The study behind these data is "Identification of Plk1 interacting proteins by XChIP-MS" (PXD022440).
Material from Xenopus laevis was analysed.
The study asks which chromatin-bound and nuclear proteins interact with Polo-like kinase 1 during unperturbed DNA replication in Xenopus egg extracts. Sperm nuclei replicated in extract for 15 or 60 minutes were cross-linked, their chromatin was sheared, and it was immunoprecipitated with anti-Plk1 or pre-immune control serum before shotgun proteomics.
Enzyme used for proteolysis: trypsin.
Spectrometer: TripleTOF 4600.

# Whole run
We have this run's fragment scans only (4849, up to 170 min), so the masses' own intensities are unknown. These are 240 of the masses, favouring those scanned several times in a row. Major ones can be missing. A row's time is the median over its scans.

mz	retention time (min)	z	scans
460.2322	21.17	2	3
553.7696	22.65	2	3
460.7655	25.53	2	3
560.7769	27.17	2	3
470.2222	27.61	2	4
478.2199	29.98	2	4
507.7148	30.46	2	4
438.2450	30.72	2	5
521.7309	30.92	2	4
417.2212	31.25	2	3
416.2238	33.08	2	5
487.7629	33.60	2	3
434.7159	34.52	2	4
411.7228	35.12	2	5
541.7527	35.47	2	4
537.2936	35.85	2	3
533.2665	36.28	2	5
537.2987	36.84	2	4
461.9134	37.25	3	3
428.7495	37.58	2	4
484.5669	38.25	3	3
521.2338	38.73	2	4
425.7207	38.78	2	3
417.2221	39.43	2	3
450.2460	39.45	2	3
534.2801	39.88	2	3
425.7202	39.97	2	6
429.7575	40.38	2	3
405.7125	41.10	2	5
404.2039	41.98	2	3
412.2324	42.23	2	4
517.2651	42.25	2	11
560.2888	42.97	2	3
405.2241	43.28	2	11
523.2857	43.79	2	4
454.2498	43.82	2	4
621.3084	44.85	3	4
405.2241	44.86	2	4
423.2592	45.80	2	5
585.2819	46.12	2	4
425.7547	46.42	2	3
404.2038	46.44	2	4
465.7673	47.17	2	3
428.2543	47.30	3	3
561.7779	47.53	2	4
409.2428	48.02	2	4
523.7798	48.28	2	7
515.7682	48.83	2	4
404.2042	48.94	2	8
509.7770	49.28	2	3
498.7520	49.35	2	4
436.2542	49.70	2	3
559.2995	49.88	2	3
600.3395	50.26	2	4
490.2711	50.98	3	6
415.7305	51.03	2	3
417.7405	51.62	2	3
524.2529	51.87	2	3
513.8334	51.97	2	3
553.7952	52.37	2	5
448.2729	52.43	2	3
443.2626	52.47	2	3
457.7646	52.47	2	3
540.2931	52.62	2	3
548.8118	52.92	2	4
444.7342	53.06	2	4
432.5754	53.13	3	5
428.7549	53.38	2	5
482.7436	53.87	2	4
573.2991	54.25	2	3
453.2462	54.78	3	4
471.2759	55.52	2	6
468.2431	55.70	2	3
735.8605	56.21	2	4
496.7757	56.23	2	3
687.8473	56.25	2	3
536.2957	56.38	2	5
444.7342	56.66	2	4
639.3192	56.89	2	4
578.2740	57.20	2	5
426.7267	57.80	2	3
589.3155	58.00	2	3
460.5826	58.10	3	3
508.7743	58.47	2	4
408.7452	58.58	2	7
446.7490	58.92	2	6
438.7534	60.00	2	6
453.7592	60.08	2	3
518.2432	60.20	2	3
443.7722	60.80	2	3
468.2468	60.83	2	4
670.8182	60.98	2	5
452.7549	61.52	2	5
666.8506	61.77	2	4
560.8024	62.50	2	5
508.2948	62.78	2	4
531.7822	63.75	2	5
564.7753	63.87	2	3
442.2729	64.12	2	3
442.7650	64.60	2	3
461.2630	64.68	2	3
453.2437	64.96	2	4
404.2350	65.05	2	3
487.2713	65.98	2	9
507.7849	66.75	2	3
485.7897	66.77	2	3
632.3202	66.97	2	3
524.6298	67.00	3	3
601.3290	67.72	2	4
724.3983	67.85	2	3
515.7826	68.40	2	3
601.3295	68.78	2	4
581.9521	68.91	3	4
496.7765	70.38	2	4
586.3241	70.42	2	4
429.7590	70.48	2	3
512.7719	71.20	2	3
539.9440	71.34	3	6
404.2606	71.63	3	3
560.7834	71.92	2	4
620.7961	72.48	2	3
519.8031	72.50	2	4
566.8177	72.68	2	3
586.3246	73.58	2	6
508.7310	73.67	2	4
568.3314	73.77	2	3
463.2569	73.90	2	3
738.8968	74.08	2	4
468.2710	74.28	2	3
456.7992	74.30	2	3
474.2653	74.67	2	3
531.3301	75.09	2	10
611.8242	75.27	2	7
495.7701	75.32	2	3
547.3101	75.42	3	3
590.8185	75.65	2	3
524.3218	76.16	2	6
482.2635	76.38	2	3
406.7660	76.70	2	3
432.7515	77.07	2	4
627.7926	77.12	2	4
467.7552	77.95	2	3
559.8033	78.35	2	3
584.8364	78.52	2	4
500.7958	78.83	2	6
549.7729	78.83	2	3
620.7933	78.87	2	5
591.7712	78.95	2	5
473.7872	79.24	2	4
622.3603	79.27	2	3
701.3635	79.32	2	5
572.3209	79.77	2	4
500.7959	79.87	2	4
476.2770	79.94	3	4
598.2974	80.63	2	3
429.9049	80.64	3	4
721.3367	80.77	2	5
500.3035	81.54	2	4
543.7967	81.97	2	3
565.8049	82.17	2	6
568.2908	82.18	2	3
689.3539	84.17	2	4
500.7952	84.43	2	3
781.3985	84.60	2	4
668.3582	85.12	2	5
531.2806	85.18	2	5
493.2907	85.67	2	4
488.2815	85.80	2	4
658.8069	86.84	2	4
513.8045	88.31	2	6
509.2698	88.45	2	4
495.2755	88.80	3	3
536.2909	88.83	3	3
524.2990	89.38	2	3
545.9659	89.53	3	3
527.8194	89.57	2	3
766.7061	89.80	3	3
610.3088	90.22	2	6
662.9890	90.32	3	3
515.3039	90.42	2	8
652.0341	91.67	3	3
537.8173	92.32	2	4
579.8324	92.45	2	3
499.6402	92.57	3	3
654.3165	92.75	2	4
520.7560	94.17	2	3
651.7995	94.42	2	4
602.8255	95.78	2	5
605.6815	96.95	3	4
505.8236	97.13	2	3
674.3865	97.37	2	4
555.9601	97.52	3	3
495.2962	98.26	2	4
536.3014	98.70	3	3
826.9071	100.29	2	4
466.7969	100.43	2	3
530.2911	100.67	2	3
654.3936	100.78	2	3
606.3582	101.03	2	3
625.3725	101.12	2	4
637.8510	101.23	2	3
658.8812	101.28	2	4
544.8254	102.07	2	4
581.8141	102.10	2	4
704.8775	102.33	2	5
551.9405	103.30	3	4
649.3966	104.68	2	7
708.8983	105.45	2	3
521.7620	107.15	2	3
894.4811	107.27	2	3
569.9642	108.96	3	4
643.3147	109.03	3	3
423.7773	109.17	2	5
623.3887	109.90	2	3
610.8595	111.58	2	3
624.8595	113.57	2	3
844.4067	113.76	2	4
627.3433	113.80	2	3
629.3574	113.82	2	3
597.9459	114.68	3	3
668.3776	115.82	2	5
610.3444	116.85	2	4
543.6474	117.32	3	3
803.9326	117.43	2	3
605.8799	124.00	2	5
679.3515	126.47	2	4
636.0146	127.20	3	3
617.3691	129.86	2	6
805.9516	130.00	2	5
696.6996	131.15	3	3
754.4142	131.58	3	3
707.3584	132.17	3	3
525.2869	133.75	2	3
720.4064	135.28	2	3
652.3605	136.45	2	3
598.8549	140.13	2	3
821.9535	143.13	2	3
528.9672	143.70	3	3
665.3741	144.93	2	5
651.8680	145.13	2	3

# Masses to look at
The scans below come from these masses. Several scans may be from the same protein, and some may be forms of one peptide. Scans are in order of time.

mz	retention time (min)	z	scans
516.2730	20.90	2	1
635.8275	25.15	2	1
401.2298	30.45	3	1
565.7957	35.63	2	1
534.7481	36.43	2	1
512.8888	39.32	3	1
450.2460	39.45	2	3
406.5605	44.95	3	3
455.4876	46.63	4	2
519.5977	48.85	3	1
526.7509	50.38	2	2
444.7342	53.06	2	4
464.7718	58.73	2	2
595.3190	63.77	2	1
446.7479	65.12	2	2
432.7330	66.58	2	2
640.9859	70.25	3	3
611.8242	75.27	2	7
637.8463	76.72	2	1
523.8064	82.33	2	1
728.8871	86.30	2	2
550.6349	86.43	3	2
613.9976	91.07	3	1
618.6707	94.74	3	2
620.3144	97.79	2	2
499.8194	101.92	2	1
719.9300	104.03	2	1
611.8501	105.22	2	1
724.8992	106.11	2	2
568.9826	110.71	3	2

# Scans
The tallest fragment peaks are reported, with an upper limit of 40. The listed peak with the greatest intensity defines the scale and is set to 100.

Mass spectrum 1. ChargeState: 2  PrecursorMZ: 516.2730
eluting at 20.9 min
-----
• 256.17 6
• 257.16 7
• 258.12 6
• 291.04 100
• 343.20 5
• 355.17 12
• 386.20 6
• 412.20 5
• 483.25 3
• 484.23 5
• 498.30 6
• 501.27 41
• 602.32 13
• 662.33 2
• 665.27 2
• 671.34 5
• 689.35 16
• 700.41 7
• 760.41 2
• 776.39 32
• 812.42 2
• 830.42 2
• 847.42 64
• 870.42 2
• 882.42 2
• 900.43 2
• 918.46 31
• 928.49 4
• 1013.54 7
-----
Ion assignments: [(501.27, "y4"), (602.32, "y5 +T"), (689.35, "y6 +S"), (776.39, "y7 +S"), (847.42, "y8 +A"), (918.46, "y9 +A"), (256.17, "b3 +IAA"), (343.20, "b4 +S"), (386.20, "y3-H2O"), (483.25, "y4-H2O"), (484.23, "y4-NH3"), (671.34, "y6-H2O"), (900.43, "y9-H2O"), (355.17, "int. PEQ")]
Leading candidate: IAASSTPEQK
Estimated confidence: 99%
Source protein: Inner centromere protein A (incenp-a, O13024)

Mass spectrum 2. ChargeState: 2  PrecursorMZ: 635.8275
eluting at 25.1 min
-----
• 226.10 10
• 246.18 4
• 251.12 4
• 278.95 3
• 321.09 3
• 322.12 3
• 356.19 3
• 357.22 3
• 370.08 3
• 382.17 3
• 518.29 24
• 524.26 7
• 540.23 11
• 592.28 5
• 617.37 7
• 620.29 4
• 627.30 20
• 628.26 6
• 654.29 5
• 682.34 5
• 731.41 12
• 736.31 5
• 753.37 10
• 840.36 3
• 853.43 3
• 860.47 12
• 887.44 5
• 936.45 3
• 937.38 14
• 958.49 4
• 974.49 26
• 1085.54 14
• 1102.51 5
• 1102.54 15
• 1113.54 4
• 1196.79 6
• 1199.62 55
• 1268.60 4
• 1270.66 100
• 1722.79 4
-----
Ion assignments: [(246.18, "y2 +VK"), (518.29, "y5 +GSQ"), (617.37, "y6 +V"), (731.41, "y7 +N"), (974.49, "y9 +NE"), (1102.54, "y10 +Q"), (1199.62, "y11 +P"), (540.23, "b5"), (654.29, "b6 +N"), (1085.54, "y10-NH3"), (736.31, "b7-NH3"), (627.30, "precursor-NH3^2")]
Leading candidate: APQNENVGSQVK
Estimated confidence: 99%
Source protein: Intracellular hyaluronan-binding protein 4.L (habp4.L, Q6PB22)

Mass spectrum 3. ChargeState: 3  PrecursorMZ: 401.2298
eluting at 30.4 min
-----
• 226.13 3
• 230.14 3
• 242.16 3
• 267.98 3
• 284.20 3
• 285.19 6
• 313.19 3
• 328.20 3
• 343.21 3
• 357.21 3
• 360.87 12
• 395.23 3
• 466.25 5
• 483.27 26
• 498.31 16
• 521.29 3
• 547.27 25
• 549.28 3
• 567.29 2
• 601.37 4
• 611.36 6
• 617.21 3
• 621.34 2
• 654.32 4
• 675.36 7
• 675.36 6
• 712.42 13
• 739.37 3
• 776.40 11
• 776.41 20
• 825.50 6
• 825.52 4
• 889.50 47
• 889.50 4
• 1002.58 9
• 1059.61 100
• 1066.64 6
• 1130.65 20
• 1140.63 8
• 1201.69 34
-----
Ion assignments: [(547.27, "y4"), (675.36, "y5 +K"), (776.41, "y6 +T"), (889.50, "y7 +L"), (1002.58, "y8 +L"), (1059.61, "y9 +G"), (1130.65, "y10 +A"), (313.19, "b4"), (483.27, "y4-CH4SO"), (712.42, "y6-CH4SO"), (825.50, "y7-CH4SO"), (1066.64, "y10-CH4SO"), (395.23, "precursor-H2O^3"), (1201.69, "precursor")]
Leading candidate: AAGLLTKPQM(ox)R
Estimated confidence: 99%
Source protein: Cytochrome c oxidase subunit 6C (cox6c.S, Q6NTP3)

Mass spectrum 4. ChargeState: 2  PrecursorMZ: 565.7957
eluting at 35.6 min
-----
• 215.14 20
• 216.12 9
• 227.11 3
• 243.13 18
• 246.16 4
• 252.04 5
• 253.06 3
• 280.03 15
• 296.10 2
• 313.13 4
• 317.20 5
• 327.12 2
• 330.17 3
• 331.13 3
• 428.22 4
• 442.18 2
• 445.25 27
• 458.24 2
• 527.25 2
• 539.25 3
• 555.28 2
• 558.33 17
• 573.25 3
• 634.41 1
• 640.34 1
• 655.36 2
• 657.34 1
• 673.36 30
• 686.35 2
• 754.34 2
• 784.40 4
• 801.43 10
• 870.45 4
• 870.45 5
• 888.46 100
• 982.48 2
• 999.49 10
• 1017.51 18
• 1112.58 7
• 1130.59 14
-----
Ion assignments: [(246.16, "y2 +AR"), (317.20, "y3 +A"), (445.25, "y4 +Q"), (558.33, "y5 +I"), (673.36, "y6 +D"), (801.43, "y7 +Q"), (888.46, "y8 +S"), (1017.51, "y9 +E"), (243.13, "b2 +IE"), (330.17, "b3 +S"), (573.25, "b5 +QD"), (428.22, "y4-NH3"), (655.36, "y6-H2O"), (784.40, "y7-NH3"), (870.45, "y8-H2O"), (999.49, "y9-H2O"), (215.14, "a2"), (331.13, "int. SQD")]
Leading candidate: IESQDIQAAR
Estimated confidence: 99%
Source protein: Malic enzyme (XELAEV_18011095mg, A0A974DWL8)

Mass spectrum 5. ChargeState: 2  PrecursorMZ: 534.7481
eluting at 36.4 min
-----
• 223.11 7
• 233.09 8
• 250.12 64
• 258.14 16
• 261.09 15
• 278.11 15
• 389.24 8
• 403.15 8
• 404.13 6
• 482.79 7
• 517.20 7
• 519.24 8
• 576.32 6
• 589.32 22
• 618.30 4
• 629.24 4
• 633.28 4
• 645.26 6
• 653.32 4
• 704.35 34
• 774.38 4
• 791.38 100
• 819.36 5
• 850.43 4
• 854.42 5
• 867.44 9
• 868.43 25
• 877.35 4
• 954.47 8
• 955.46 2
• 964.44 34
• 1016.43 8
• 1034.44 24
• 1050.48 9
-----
Ion assignments: [(389.24, "y3 +LEK"), (589.32, "y5 +AE"), (704.35, "y6 +D"), (791.38, "y7 +S"), (278.11, "b2 +NY"), (258.14, "y2-H2O"), (261.09, "b2-NH3"), (250.12, "a2"), (403.15, "int. SDAE")]
Leading candidate: NYSDAELEK
Estimated confidence: 99%
Source protein: Glutamate dehydrogenase (XELAEV_18034956mg, A0A974CEW5)

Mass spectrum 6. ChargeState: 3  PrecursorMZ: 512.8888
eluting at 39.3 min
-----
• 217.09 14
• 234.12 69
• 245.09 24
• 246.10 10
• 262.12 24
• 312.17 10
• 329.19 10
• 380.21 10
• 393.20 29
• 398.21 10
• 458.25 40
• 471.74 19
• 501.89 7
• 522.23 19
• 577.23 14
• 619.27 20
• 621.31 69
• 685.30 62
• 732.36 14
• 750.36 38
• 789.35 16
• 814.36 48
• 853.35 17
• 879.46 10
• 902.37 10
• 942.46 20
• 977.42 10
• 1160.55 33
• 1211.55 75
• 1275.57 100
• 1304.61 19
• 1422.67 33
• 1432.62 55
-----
Ion assignments: [(522.23, "y4"), (685.30, "y5 +Y"), (262.12, "b2 +NF"), (329.19, "y3-CH4SO"), (245.09, "b2-NH3"), (234.12, "a2")]
Leading candidate: NFDAM(ox)KEYEAM(ox)R
Estimated confidence: 90%
Source protein: Cytochrome c oxidase subunit 6C (cox6c.S, Q6NTP3)

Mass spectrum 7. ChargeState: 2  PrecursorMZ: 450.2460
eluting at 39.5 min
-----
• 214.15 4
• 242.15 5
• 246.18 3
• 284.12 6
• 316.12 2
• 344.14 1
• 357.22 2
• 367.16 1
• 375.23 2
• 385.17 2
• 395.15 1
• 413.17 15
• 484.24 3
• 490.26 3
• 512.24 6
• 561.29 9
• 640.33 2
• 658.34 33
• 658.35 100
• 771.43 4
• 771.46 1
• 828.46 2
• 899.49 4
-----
Ion assignments: [(246.18, "y2 +VK"), (375.23, "y3 +E"), (490.26, "y4 +D"), (561.29, "y5 +A"), (658.34, "y6 +P"), (771.43, "y7 +I"), (828.46, "y8 +G"), (242.15, "b3 +AGI"), (357.22, "y3-H2O"), (640.33, "y6-H2O"), (214.15, "a3"), (899.49, "precursor"), (284.12, "int. PAD"), (316.12, "int. ADE"), (413.17, "int. PADE"), (512.24, "int. PADEV")]
Leading candidate: AGIPADEVK
Estimated confidence: 99%
Source protein: Acetyl-CoA acetyltransferase A, mitochondrial (acat1-a, Q6NU46) (or a close relative)

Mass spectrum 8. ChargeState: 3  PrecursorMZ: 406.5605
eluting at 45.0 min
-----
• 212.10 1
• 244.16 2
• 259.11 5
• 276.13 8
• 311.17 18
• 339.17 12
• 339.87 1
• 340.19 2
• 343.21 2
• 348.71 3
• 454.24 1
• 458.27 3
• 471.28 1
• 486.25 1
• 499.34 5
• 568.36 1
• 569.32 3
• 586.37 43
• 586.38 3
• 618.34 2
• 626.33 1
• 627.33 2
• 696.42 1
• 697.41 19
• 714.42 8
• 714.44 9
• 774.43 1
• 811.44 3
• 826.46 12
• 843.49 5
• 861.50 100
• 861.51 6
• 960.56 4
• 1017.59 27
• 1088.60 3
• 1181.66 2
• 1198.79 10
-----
Ion assignments: [(499.34, "y4"), (586.37, "y5 +S"), (714.42, "y6 +Q"), (861.50, "y7 +F"), (960.56, "y8 +V"), (1017.59, "y9 +G"), (339.87, "y9^3"), (1088.60, "y10 +A"), (568.36, "y5-H2O"), (696.42, "y6-H2O"), (697.41, "y6-NH3"), (348.71, "y6-H2O^2"), (843.49, "y7-H2O"), (339.17, "b4-H2O"), (276.13, "int. FQ")]
Leading candidate: EAGVFQSVRPK
Estimated confidence: 99%
Source protein: Cytochrome c oxidase subunit 6C (cox6c.S, Q6NTP3)

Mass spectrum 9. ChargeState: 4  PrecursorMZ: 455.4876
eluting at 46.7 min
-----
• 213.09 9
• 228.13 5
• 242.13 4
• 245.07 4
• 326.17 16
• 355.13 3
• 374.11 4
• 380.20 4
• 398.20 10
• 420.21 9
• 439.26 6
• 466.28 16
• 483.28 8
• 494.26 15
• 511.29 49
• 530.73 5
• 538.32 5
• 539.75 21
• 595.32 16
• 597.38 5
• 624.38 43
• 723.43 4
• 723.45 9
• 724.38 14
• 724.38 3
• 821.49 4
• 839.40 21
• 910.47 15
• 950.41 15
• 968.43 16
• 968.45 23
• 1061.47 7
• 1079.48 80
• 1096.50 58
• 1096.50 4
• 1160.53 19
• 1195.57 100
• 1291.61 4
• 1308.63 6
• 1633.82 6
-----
Ion assignments: [(466.28, "y3 +YKR"), (595.32, "y4 +E"), (724.38, "y5 +E"), (839.40, "y6 +D"), (420.21, "y6^2"), (968.43, "y7 +E"), (1096.50, "y8 +Q"), (1195.57, "y9 +V"), (1308.63, "y10 +I"), (1633.82, "y13 +PDI"), (398.20, "b4"), (511.29, "b5 +I"), (624.38, "b6 +I"), (723.45, "b7 +V"), (1079.48, "y8-NH3"), (539.75, "y8-H2O^2"), (1291.61, "y10-NH3"), (380.20, "b4-H2O"), (494.26, "b5-NH3"), (228.13, "int. VQ"), (326.17, "int. PDI"), (439.26, "int. PDII")]
Leading candidate: GKPDIIVQEDEEYKR
Estimated confidence: 99%
Source protein: Acetyl-CoA acetyltransferase A, mitochondrial (acat1-a, Q6NU46) (or a close relative)

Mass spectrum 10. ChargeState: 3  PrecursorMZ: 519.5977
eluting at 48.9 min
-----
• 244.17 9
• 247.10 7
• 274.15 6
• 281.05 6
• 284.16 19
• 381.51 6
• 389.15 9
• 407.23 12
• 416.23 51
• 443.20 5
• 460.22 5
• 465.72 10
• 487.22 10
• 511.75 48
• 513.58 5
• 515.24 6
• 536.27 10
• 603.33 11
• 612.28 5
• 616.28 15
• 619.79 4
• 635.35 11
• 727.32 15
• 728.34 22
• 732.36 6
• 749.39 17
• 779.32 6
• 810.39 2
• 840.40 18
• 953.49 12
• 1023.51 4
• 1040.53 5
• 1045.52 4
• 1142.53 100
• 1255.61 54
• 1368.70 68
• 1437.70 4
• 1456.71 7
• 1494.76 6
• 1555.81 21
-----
Ion assignments: [(416.23, "y4"), (465.72, "y8^2"), (1142.53, "y10 +PD"), (1255.61, "y11 +L"), (1368.70, "y12 +I"), (619.79, "b11^2"), (1437.70, "y13-H2O"), (284.16, "b3-H2O"), (513.58, "precursor-H2O^3"), (612.28, "int. PDENR")]
Leading candidate: TSILPDENRDPSGR
Estimated confidence: 90%
Source protein: Inner centromere protein A (incenp-a, O13024) (or a close relative)

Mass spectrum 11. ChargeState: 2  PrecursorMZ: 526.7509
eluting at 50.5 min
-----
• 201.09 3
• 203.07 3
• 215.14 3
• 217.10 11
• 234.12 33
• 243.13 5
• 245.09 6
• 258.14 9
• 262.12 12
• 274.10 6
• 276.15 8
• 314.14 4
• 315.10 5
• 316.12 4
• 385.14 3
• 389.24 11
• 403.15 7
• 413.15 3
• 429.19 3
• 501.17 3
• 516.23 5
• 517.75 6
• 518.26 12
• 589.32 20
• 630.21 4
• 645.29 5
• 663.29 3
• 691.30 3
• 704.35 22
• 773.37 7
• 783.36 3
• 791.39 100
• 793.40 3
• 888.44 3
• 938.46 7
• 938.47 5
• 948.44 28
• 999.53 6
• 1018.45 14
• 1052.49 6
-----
Ion assignments: [(276.15, "y2 +EK"), (389.24, "y3 +L"), (589.32, "y5 +AE"), (704.35, "y6 +D"), (791.39, "y7 +S"), (938.46, "y8 +F"), (262.12, "b2 +NF"), (258.14, "y2-H2O"), (773.37, "y7-H2O"), (245.09, "b2-NH3"), (234.12, "a2"), (517.75, "precursor-H2O^2"), (201.09, "int. AE"), (203.07, "int. SD"), (316.12, "int. DAE"), (403.15, "int. SDAE")]
Leading candidate: NFSDAELEK
Estimated confidence: 99%
Source protein: a variant or close relative of Glutamate dehydrogenase (XELAEV_18034956mg, A0A974CEW5)

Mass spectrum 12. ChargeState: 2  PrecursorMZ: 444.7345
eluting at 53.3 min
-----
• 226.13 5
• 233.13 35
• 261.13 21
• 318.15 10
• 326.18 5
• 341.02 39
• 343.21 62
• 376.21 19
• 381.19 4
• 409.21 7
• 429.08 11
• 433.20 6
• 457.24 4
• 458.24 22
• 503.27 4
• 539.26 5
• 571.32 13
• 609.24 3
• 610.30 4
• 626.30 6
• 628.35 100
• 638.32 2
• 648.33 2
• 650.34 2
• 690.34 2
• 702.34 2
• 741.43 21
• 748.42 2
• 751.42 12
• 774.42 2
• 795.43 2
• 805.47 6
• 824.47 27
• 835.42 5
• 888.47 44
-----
Ion assignments: [(343.21, "y3 +PAR"), (458.24, "y4 +D"), (571.32, "y5 +I"), (628.35, "y6 +G"), (741.43, "y7 +L"), (261.13, "b2 +M(ox)L"), (318.15, "b3 +G"), (326.18, "y3-NH3"), (233.13, "a2"), (888.47, "precursor")]
Leading candidate: M(ox)LGIDPAR
Estimated confidence: 99%
Source protein: Acetyl-CoA acetyltransferase A, mitochondrial (acat1-a, Q6NU46)

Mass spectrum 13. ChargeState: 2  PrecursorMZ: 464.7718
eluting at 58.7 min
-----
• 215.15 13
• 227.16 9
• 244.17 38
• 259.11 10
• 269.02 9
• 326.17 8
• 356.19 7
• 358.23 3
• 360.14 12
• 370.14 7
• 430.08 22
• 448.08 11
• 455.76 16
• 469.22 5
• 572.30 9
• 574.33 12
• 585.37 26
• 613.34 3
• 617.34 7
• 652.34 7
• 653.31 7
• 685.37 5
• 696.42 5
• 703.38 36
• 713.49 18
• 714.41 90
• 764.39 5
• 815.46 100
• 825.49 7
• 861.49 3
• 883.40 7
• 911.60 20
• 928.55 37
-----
Ion assignments: [(244.17, "y2 +PK"), (585.37, "y5 +EVL"), (714.41, "y6 +E"), (815.46, "y7 +T"), (572.30, "b5"), (685.37, "b6 +L"), (326.17, "b3-H2O"), (455.76, "precursor-H2O^2"), (928.55, "precursor")]
Leading candidate: LTEEVLPK
Estimated confidence: 99%
Source protein: NIPSNAP domain-containing protein (XELAEV_18007417mg, A0A974E0P4)

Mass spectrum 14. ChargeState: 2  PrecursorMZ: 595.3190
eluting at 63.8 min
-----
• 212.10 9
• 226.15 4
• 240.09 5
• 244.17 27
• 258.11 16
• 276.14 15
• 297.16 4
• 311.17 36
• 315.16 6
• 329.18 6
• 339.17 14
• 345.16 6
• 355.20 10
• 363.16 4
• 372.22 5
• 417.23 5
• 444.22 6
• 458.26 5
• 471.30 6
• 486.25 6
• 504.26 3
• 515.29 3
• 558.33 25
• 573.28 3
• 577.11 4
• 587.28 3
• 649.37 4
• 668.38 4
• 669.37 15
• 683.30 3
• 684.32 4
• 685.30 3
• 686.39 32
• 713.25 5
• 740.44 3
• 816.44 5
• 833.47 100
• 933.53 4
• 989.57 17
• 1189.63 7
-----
Ion assignments: [(244.17, "y2 +PK"), (372.22, "y3 +Q"), (471.30, "y4 +V"), (558.33, "y5 +S"), (686.39, "y6 +Q"), (833.47, "y7 +F"), (417.23, "y7^2"), (989.57, "y9 +GV"), (258.11, "b3 +EAG"), (504.26, "b5 +VF"), (355.20, "y3-NH3"), (668.38, "y6-H2O"), (669.37, "y6-NH3"), (816.44, "y7-NH3"), (458.26, "y8-NH3^2"), (339.17, "b4-H2O"), (1189.63, "precursor"), (276.14, "int. FQ")]
Leading candidate: EAGVFQSVQPK
Estimated confidence: 99%
Source protein: a variant or close relative of Cytochrome c oxidase subunit 6C (cox6c.S, Q6NTP3)

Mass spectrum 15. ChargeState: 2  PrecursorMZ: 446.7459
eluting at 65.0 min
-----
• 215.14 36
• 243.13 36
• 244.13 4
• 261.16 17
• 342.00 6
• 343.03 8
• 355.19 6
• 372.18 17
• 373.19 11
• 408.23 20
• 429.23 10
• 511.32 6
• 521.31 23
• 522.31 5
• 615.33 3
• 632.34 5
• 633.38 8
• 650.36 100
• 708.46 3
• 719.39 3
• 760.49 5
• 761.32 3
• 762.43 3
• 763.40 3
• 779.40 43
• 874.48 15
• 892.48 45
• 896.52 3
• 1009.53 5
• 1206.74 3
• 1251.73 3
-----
Ion assignments: [(261.16, "y2 +NK"), (408.23, "y3 +F"), (521.31, "y4 +L"), (650.36, "y5 +E"), (779.40, "y6 +E"), (243.13, "b2 +LE"), (372.18, "b3 +E"), (244.13, "y2-NH3"), (632.34, "y5-H2O"), (215.14, "a2"), (892.48, "precursor")]
Leading candidate: LEELFNK
Estimated confidence: 99%
Source protein: Inner centromere protein A (incenp-a, O13024) (or a close relative)

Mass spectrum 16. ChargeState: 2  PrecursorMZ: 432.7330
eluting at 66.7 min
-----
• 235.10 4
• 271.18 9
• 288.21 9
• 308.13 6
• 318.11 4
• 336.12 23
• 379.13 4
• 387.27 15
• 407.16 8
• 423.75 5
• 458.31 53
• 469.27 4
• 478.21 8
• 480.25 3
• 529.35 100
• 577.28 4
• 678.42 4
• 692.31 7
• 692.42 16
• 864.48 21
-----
Ion assignments: [(288.21, "y2 +LR"), (387.27, "y3 +V"), (458.31, "y4 +A"), (529.35, "y5 +A"), (692.42, "y6 +Y"), (336.12, "b3 +DGY"), (407.16, "b4 +A"), (271.18, "y2-NH3"), (318.11, "b3-H2O"), (308.13, "a3")]
Leading candidate: DGYAAVLR
Estimated confidence: 99%
Source protein: Aconitate hydratase, mitochondrial (LOC398139, Q6NTP7)

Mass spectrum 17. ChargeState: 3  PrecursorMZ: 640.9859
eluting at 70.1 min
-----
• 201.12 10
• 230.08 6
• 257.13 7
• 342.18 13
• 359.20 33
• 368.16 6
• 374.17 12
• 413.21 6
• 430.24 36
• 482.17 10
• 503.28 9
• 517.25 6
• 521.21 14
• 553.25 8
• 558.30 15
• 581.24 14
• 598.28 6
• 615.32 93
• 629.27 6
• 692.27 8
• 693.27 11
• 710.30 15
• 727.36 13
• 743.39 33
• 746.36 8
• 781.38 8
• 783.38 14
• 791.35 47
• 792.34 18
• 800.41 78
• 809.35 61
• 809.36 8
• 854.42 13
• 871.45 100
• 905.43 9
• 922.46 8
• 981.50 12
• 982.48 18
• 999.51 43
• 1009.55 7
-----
Ion assignments: [(359.20, "y3 +PSR"), (430.24, "y4 +A"), (558.30, "y5 +Q"), (615.32, "y6 +G"), (743.39, "y7 +Q"), (800.41, "y8 +G"), (871.45, "y9 +A"), (999.51, "y10 +Q"), (710.30, "b6"), (809.35, "b7 +V"), (922.46, "b8 +L"), (342.18, "y3-NH3"), (413.21, "y4-NH3"), (783.38, "y8-NH3"), (854.42, "y9-NH3"), (981.50, "y10-H2O"), (982.48, "y10-NH3"), (374.17, "b3-H2O"), (521.21, "b4-H2O"), (692.27, "b6-H2O"), (693.27, "b6-NH3"), (791.35, "b7-H2O"), (792.34, "b7-NH3"), (905.43, "b8-NH3"), (201.12, "a2"), (257.13, "int. QAG"), (482.17, "int. YM(ox)GN")]
Leading candidate: EVYM(ox)GNVLQAGQGQAPSR
Estimated confidence: 99%
Source protein: Acetyl-CoA acetyltransferase A, mitochondrial (acat1-a, Q6NU46) (or a close relative)

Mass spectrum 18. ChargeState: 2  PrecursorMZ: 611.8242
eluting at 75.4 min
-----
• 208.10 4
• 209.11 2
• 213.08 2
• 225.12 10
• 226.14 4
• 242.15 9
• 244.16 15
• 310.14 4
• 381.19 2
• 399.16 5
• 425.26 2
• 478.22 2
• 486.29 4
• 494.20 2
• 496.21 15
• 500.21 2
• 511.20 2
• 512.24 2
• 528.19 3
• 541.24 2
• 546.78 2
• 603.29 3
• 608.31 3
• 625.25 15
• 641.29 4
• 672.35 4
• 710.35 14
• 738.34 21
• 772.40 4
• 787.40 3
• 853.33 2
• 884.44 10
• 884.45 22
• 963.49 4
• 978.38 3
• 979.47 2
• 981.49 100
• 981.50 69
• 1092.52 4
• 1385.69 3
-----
Ion assignments: [(244.16, "y2 +PK"), (486.29, "y4 +EL"), (672.35, "y6 +AD"), (884.44, "y8 +PD"), (981.49, "y9 +P"), (242.15, "b2 +LQ"), (979.47, "b9"), (963.49, "y9-H2O"), (1092.52, "y10-NH3"), (225.12, "b2-NH3"), (496.21, "int. PPDAD"), (625.25, "int. PPDADE")]
Leading candidate: LQPPDADELPK
Estimated confidence: 99%
Source protein: Aconitate hydratase, mitochondrial (LOC398139, Q6NTP7)

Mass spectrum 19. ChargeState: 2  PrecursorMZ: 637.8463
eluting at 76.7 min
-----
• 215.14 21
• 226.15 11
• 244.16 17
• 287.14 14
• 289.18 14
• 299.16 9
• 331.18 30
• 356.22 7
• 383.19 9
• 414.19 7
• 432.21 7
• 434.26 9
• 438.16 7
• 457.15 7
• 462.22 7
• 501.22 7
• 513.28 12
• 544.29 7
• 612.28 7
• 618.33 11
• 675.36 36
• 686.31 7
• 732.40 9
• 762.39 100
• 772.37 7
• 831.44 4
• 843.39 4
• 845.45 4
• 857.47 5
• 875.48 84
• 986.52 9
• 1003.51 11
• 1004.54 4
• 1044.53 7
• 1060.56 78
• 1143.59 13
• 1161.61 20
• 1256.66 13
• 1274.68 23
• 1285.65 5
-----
Ion assignments: [(244.16, "y2 +PK"), (618.33, "y5 +WTS"), (762.39, "y7 +SG"), (875.48, "y8 +L"), (1003.51, "y9 +Q"), (1161.61, "y11 +TG"), (215.14, "b2 +LT"), (226.15, "y2-H2O"), (1143.59, "y11-H2O"), (383.19, "b4-NH3"), (1274.68, "precursor"), (287.14, "int. TGQ")]
Leading candidate: LTGQLSGWTSPK
Estimated confidence: 99%
Source protein: Aconitate hydratase, mitochondrial (LOC398139, Q6NTP7)

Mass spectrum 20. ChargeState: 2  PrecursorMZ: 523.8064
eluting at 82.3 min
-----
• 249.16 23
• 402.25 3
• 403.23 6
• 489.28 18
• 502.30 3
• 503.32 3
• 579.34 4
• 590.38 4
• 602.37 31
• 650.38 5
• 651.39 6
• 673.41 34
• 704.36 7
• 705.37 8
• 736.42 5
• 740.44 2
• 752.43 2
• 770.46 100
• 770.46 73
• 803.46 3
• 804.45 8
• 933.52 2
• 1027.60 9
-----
Ion assignments: [(402.25, "y3 +NIR"), (489.28, "y4 +S"), (602.37, "y5 +L"), (673.41, "y6 +A"), (770.46, "y7 +P"), (933.52, "y8 +Y"), (752.43, "y7-H2O"), (249.16, "a2")]
Leading candidate: LYPALSNIR
Estimated confidence: 99%
Source protein: Malic enzyme (XELAEV_18011095mg, A0A974DWL8)

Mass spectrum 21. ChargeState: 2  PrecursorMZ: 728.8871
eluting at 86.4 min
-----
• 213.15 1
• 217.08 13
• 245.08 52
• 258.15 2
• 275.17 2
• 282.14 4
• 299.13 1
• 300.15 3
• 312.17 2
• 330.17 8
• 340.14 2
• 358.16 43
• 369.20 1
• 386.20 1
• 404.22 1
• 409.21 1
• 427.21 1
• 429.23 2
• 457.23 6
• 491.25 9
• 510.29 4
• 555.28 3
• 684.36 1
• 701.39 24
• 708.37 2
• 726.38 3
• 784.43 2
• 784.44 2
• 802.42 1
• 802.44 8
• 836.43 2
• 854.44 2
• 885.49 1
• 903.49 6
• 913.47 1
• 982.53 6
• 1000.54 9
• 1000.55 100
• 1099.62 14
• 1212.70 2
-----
Ion assignments: [(275.17, "y2 +QK"), (404.22, "y3 +E"), (491.25, "y4 +S"), (701.39, "y6 +PI"), (802.42, "y7 +T"), (903.49, "y8 +T"), (1000.54, "y9 +P"), (1099.62, "y10 +V"), (1212.70, "y11 +I"), (245.08, "b2 +DE"), (358.16, "b3 +I"), (457.23, "b4 +V"), (258.15, "y2-NH3"), (386.20, "y3-H2O"), (684.36, "y6-NH3"), (784.43, "y7-H2O"), (982.53, "y9-H2O"), (217.08, "a2"), (330.17, "a3"), (429.23, "a4"), (300.15, "int. PTT"), (555.28, "int. PISEQ")]
Leading candidate: DEIVPTTPISEQK
Estimated confidence: 99%
Source protein: Small ribosomal subunit protein uS3A (rps3-a, P02350) (or a close relative)

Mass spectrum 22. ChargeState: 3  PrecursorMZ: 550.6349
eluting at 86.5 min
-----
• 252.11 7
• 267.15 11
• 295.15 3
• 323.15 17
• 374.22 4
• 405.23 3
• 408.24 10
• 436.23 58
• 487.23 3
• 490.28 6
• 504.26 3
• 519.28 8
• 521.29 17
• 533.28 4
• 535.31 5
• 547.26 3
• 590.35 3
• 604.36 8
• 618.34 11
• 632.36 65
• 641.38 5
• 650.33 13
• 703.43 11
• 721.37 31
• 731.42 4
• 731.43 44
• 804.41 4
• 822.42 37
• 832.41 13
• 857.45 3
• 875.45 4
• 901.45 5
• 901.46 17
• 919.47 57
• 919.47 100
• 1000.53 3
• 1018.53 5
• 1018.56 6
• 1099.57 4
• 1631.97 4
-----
Ion assignments: [(374.22, "y3 +QAR"), (521.29, "y4 +F"), (650.33, "y5 +E"), (721.37, "y6 +A"), (822.42, "y7 +T"), (919.47, "y8 +P"), (1018.53, "y9 +V"), (252.11, "b3 +HGG"), (323.15, "b4 +A"), (436.23, "b5 +I"), (533.28, "b6 +P"), (267.15, "b6^2"), (632.36, "b7 +V"), (731.42, "b8 +V"), (504.26, "y4-NH3"), (804.41, "y7-H2O"), (901.45, "y8-H2O"), (1000.53, "y9-H2O"), (1099.57, "y10-H2O"), (408.24, "a5"), (604.36, "a7"), (703.43, "a8")]
Leading candidate: HGGAIPVVPTAEFQAR
Estimated confidence: 99%
Source protein: Glutamate dehydrogenase (XELAEV_18034956mg, A0A974CEW5)

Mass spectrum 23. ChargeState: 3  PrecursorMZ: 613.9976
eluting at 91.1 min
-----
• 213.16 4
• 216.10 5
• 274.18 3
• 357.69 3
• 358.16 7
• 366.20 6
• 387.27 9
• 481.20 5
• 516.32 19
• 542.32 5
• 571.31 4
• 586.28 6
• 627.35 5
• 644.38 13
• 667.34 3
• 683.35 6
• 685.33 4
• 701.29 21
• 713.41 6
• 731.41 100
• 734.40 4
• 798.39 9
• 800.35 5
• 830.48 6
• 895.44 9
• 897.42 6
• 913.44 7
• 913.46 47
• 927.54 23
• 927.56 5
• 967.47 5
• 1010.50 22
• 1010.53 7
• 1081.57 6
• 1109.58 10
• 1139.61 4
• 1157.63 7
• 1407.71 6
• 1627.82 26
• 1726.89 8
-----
Ion assignments: [(387.27, "y3 +IVR"), (516.32, "y4 +E"), (644.38, "y5 +Q"), (731.41, "y6 +S"), (366.20, "y6^2"), (830.48, "y7 +V"), (927.54, "y8 +P"), (1407.71, "y12"), (1627.82, "y14 +YG"), (1726.89, "y15 +V"), (213.16, "b2 +IV"), (913.44, "b8"), (1010.50, "b9 +P"), (1109.58, "b10 +V"), (627.35, "y5-NH3"), (713.41, "y6-H2O"), (357.69, "y6-NH3^2"), (895.44, "b8-H2O"), (1081.57, "a10")]
Leading candidate: IVYGHIDDPVSQEIVR
Estimated confidence: 98%
Source protein: Aconitate hydratase, mitochondrial (LOC398139, Q6NTP7)

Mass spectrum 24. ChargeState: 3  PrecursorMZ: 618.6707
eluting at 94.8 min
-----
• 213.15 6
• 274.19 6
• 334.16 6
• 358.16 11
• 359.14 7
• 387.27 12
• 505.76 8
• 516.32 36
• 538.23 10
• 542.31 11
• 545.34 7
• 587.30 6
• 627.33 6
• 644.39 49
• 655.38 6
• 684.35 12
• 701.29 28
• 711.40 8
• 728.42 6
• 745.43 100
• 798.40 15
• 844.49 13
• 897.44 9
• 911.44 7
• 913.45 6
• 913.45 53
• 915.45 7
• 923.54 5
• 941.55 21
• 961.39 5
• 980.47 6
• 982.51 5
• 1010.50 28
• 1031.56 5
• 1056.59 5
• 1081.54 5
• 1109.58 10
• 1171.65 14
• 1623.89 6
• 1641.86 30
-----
Ion assignments: [(274.19, "y2 +VR"), (387.27, "y3 +I"), (516.32, "y4 +E"), (644.39, "y5 +Q"), (745.43, "y6 +T"), (844.49, "y7 +V"), (941.55, "y8 +P"), (1056.59, "y9 +D"), (1641.86, "y14"), (798.40, "b7"), (913.45, "b8 +D"), (1010.50, "b9 +P"), (505.76, "b9^2"), (1109.58, "b10 +V"), (923.54, "y8-H2O"), (982.51, "a9")]
Leading candidate: IVYGHIDDPVTQEIVR
Estimated confidence: 90%
Source protein: a variant or close relative of Aconitate hydratase, mitochondrial (LOC398139, Q6NTP7)

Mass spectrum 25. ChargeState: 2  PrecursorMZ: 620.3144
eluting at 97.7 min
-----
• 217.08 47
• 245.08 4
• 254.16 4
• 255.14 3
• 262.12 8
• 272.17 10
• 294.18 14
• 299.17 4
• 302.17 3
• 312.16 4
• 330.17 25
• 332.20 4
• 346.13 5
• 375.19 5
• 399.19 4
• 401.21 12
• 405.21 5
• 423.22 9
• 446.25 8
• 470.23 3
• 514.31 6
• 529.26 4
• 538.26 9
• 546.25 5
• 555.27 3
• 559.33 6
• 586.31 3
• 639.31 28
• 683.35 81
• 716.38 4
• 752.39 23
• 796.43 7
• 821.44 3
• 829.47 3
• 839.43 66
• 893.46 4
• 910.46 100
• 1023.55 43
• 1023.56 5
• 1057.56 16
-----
Ion assignments: [(294.18, "y2 +FK"), (423.22, "y3 +E"), (538.26, "y4 +D"), (639.31, "y5 +T"), (752.39, "y6 +L"), (839.43, "y7 +S"), (910.46, "y8 +A"), (1023.55, "y9 +I"), (217.08, "b2 +SE"), (330.17, "b3 +I"), (401.21, "b4 +A"), (405.21, "y3-H2O"), (312.16, "b3-H2O"), (470.23, "b5-H2O"), (302.17, "a3"), (346.13, "int. TDE")]
Leading candidate: SEIASLTDEFK
Estimated confidence: 99%
Source protein: Aconitate hydratase, mitochondrial (LOC398139, Q6NTP7)

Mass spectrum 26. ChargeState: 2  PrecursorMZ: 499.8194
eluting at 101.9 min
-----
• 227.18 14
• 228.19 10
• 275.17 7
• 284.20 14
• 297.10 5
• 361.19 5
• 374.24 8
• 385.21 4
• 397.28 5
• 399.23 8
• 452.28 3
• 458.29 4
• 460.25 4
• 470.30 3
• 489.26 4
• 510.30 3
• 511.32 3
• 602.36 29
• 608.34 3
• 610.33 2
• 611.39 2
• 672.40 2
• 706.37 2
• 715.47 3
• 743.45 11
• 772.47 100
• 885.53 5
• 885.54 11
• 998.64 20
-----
Ion assignments: [(275.17, "y2 +QK"), (374.24, "y3 +V"), (489.26, "y4 +D"), (602.36, "y5 +I"), (772.47, "y7 +GI"), (885.54, "y8 +L"), (227.18, "b2 +LL"), (284.20, "b3 +G"), (397.28, "b4 +I"), (399.23, "int. GIID")]
Leading candidate: LLGIIDVQK
Estimated confidence: 99%
Source protein: Cytochrome c oxidase assembly protein COX20, mitochondrial (cox20.L, Q569S6)

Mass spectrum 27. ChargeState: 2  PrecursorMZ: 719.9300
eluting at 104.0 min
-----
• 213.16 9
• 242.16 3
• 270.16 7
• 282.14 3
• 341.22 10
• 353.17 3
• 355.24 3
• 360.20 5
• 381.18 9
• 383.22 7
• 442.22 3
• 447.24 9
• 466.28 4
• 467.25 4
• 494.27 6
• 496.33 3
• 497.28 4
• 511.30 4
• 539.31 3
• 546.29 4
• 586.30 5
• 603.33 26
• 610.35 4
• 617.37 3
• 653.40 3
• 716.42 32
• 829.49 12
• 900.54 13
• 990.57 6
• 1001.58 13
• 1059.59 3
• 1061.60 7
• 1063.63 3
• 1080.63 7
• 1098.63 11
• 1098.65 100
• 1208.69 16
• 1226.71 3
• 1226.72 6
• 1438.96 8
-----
Ion assignments: [(360.20, "y4"), (447.24, "y5 +S"), (546.29, "y6 +V"), (603.33, "y7 +G"), (716.42, "y8 +I"), (829.49, "y9 +I"), (900.54, "y10 +A"), (1001.58, "y11 +T"), (1098.63, "y12 +P"), (1226.71, "y13 +Q"), (213.16, "b2 +VL"), (341.22, "b3 +Q"), (539.31, "b5 +PT"), (610.35, "b6 +A"), (586.30, "y7-NH3"), (1080.63, "y12-H2O"), (1208.69, "y13-H2O")]
Leading candidate: VLQPTAIIGVSGAGR
Estimated confidence: 99%
Source protein: Malic enzyme (XELAEV_18011095mg, A0A974DWL8)

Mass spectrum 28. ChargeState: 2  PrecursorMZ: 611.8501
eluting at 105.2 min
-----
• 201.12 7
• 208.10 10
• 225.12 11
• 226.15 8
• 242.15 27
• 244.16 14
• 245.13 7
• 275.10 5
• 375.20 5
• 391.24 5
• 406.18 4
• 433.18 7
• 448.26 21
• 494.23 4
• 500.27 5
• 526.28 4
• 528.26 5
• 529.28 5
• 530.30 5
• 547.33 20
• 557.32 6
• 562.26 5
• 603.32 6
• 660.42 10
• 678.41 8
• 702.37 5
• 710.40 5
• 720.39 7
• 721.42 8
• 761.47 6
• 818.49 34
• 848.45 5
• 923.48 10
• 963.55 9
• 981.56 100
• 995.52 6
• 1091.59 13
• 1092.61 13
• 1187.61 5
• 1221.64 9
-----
Ion assignments: [(244.16, "y2 +PK"), (391.24, "y3 +F"), (448.26, "y4 +G"), (547.33, "y5 +V"), (660.42, "y6 +I"), (761.47, "y7 +T"), (818.49, "y8 +G"), (981.56, "y9 +Y"), (242.15, "b2 +LQ"), (530.30, "y5-NH3"), (963.55, "y9-H2O"), (1091.59, "y10-H2O"), (225.12, "b2-NH3"), (245.13, "int. FP")]
Leading candidate: LQYGTIVGFPK
Estimated confidence: 99%
Source protein: Glutamate dehydrogenase (XELAEV_18034956mg, A0A974CEW5)

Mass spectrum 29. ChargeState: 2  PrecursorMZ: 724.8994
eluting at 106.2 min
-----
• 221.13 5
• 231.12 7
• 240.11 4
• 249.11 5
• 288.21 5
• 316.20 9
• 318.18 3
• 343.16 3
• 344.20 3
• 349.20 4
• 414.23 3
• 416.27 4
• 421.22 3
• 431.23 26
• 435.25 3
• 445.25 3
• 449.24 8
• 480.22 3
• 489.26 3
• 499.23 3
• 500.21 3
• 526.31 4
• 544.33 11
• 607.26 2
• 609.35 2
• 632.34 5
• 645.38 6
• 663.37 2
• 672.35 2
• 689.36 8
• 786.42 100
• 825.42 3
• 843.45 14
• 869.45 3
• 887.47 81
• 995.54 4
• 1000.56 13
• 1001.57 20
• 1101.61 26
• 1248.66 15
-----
Ion assignments: [(288.21, "y2 +IR"), (416.27, "y3 +Q"), (632.34, "y5 +SE"), (689.36, "y6 +G"), (786.42, "y7 +P"), (887.47, "y8 +T"), (1000.56, "y9 +I"), (1101.61, "y10 +T"), (1248.66, "y11 +F"), (449.24, "b4"), (663.37, "b6 +IT"), (869.45, "y8-H2O"), (431.23, "b4-H2O"), (544.33, "b5-H2O")]
Leading candidate: SLFTITPGSEQIR
Estimated confidence: 99%
Source protein: a variant or close relative of Aconitate hydratase, mitochondrial (LOC398139, Q6NTP7)

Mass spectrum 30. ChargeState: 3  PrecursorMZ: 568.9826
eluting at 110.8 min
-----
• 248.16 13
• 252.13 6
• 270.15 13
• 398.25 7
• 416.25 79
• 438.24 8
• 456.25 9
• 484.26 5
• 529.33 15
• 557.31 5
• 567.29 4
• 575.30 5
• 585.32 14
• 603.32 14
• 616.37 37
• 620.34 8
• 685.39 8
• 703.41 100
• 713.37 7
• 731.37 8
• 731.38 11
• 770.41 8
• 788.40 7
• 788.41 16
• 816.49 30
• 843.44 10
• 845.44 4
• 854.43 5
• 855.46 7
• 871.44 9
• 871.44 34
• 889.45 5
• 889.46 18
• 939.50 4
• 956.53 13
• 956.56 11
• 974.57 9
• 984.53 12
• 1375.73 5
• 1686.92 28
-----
Ion assignments: [(248.16, "y2 +TK"), (416.25, "y4 +PA"), (529.33, "y5 +L"), (616.37, "y6 +S"), (703.41, "y7 +S"), (816.49, "y8 +L"), (974.57, "y10 +GT"), (456.25, "b5"), (603.32, "b6 +F"), (731.37, "b7 +Q"), (788.40, "b8 +G"), (889.45, "b9 +T"), (398.25, "y4-H2O"), (685.39, "y7-H2O"), (956.53, "y10-H2O"), (1375.73, "y14-H2O"), (438.24, "b5-H2O"), (585.32, "b6-H2O"), (713.37, "b7-H2O"), (871.44, "b9-H2O"), (984.53, "b10-H2O"), (270.15, "int. PAT")]
Leading candidate: TPIGSFQGTLSSLPATK
Estimated confidence: 99%
Source protein: Acetyl-CoA acetyltransferase A, mitochondrial (acat1-a, Q6NU46) (or a close relative)

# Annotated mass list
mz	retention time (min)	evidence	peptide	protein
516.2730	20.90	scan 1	IAASSTPEQK	incenp-a
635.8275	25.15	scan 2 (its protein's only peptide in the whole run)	APQNENVGSQVK	habp4.L (rests on one peptide)
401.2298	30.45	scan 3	AAGLLTKPQM(ox)R	cox6c.S
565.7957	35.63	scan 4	IESQDIQAAR	Malic enzyme (A0A974DWL8)
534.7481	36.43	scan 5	NYSDAELEK	Glutamate dehydrogenase (A0A974CEW5)
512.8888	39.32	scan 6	NFDAM(ox)KEYEAM(ox)R	cox6c.S
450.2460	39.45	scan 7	AGIPADEVK	acat1-a (or a close relative)
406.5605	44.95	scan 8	EAGVFQSVRPK	cox6c.S
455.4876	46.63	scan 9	GKPDIIVQEDEEYKR	acat1-a (or a close relative)
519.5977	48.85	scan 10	TSILPDENRDPSGR	incenp-a (or a close relative)
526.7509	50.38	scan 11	NFSDAELEK	a variant or close relative of Glutamate dehydrogenase (A0A974CEW5)
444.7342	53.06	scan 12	M(ox)LGIDPAR	acat1-a
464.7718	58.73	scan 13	LTEEVLPK	NIPSNAP domain-containing protein (A0A974E0P4)
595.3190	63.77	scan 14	EAGVFQSVQPK	a variant or close relative of cox6c.S
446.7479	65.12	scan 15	LEELFNK	incenp-a (or a close relative)
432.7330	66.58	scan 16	DGYAAVLR	Aconitate hydratase, mitochondrial (Q6NTP7)
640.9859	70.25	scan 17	EVYM(ox)GNVLQAGQGQAPSR	acat1-a (or a close relative)
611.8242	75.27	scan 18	LQPPDADELPK	Aconitate hydratase, mitochondrial (Q6NTP7)
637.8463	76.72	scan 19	LTGQLSGWTSPK	Aconitate hydratase, mitochondrial (Q6NTP7)
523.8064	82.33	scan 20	LYPALSNIR	Malic enzyme (A0A974DWL8)
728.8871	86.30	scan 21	DEIVPTTPISEQK	rps3-a (or a close relative)
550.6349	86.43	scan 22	HGGAIPVVPTAEFQAR	Glutamate dehydrogenase (A0A974CEW5)
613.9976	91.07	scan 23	IVYGHIDDPVSQEIVR	Aconitate hydratase, mitochondrial (Q6NTP7)
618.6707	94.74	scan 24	IVYGHIDDPVTQEIVR	a variant or close relative of Aconitate hydratase, mitochondrial (Q6NTP7)
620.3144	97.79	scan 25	SEIASLTDEFK	Aconitate hydratase, mitochondrial (Q6NTP7)
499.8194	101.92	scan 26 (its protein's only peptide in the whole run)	LLGIIDVQK	cox20.L (rests on one peptide)
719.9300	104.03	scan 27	VLQPTAIIGVSGAGR	Malic enzyme (A0A974DWL8)
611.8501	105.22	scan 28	LQYGTIVGFPK	Glutamate dehydrogenase (A0A974CEW5)
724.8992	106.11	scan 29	SLFTITPGSEQIR	a variant or close relative of Aconitate hydratase, mitochondrial (Q6NTP7)
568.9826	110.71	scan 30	TPIGSFQGTLSSLPATK	acat1-a (or a close relative)

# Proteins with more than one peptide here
- Scans 1, 10 and 15: 3 peptides of Inner centromere protein A (incenp-a, O13024). These scans cover residues 69-82, 215-224 and 833-839 of its 873 residues. 2 of the peptides could also come from a close relative.
- Scans 3, 6, 8 and 14: 4 peptides of Cytochrome c oxidase subunit 6C (cox6c.S, Q6NTP3) or of its close relatives.
- Scans 4, 20 and 27: 3 peptides of Malic enzyme (XELAEV_18011095mg, A0A974DWL8). These scans cover residues 129-138, 454-468 and 583-591 of its 654 residues.
- Scans 5, 11, 22 and 28: 4 peptides of Glutamate dehydrogenase (XELAEV_18034956mg, A0A974CEW5) or of its close relatives.
- Scans 7, 9, 12, 17 and 30: 5 peptides of Acetyl-CoA acetyltransferase A, mitochondrial (acat1-a, Q6NU46). These scans cover residues 43-59, 72-98, 237-251 and 359-366 of its 420 residues. 4 of the peptides could also come from a close relative.
- Scans 16, 18, 19, 23, 24, 25 and 29: 7 peptides of Aconitate hydratase, mitochondrial (LOC398139, Q6NTP7) or of its close relatives.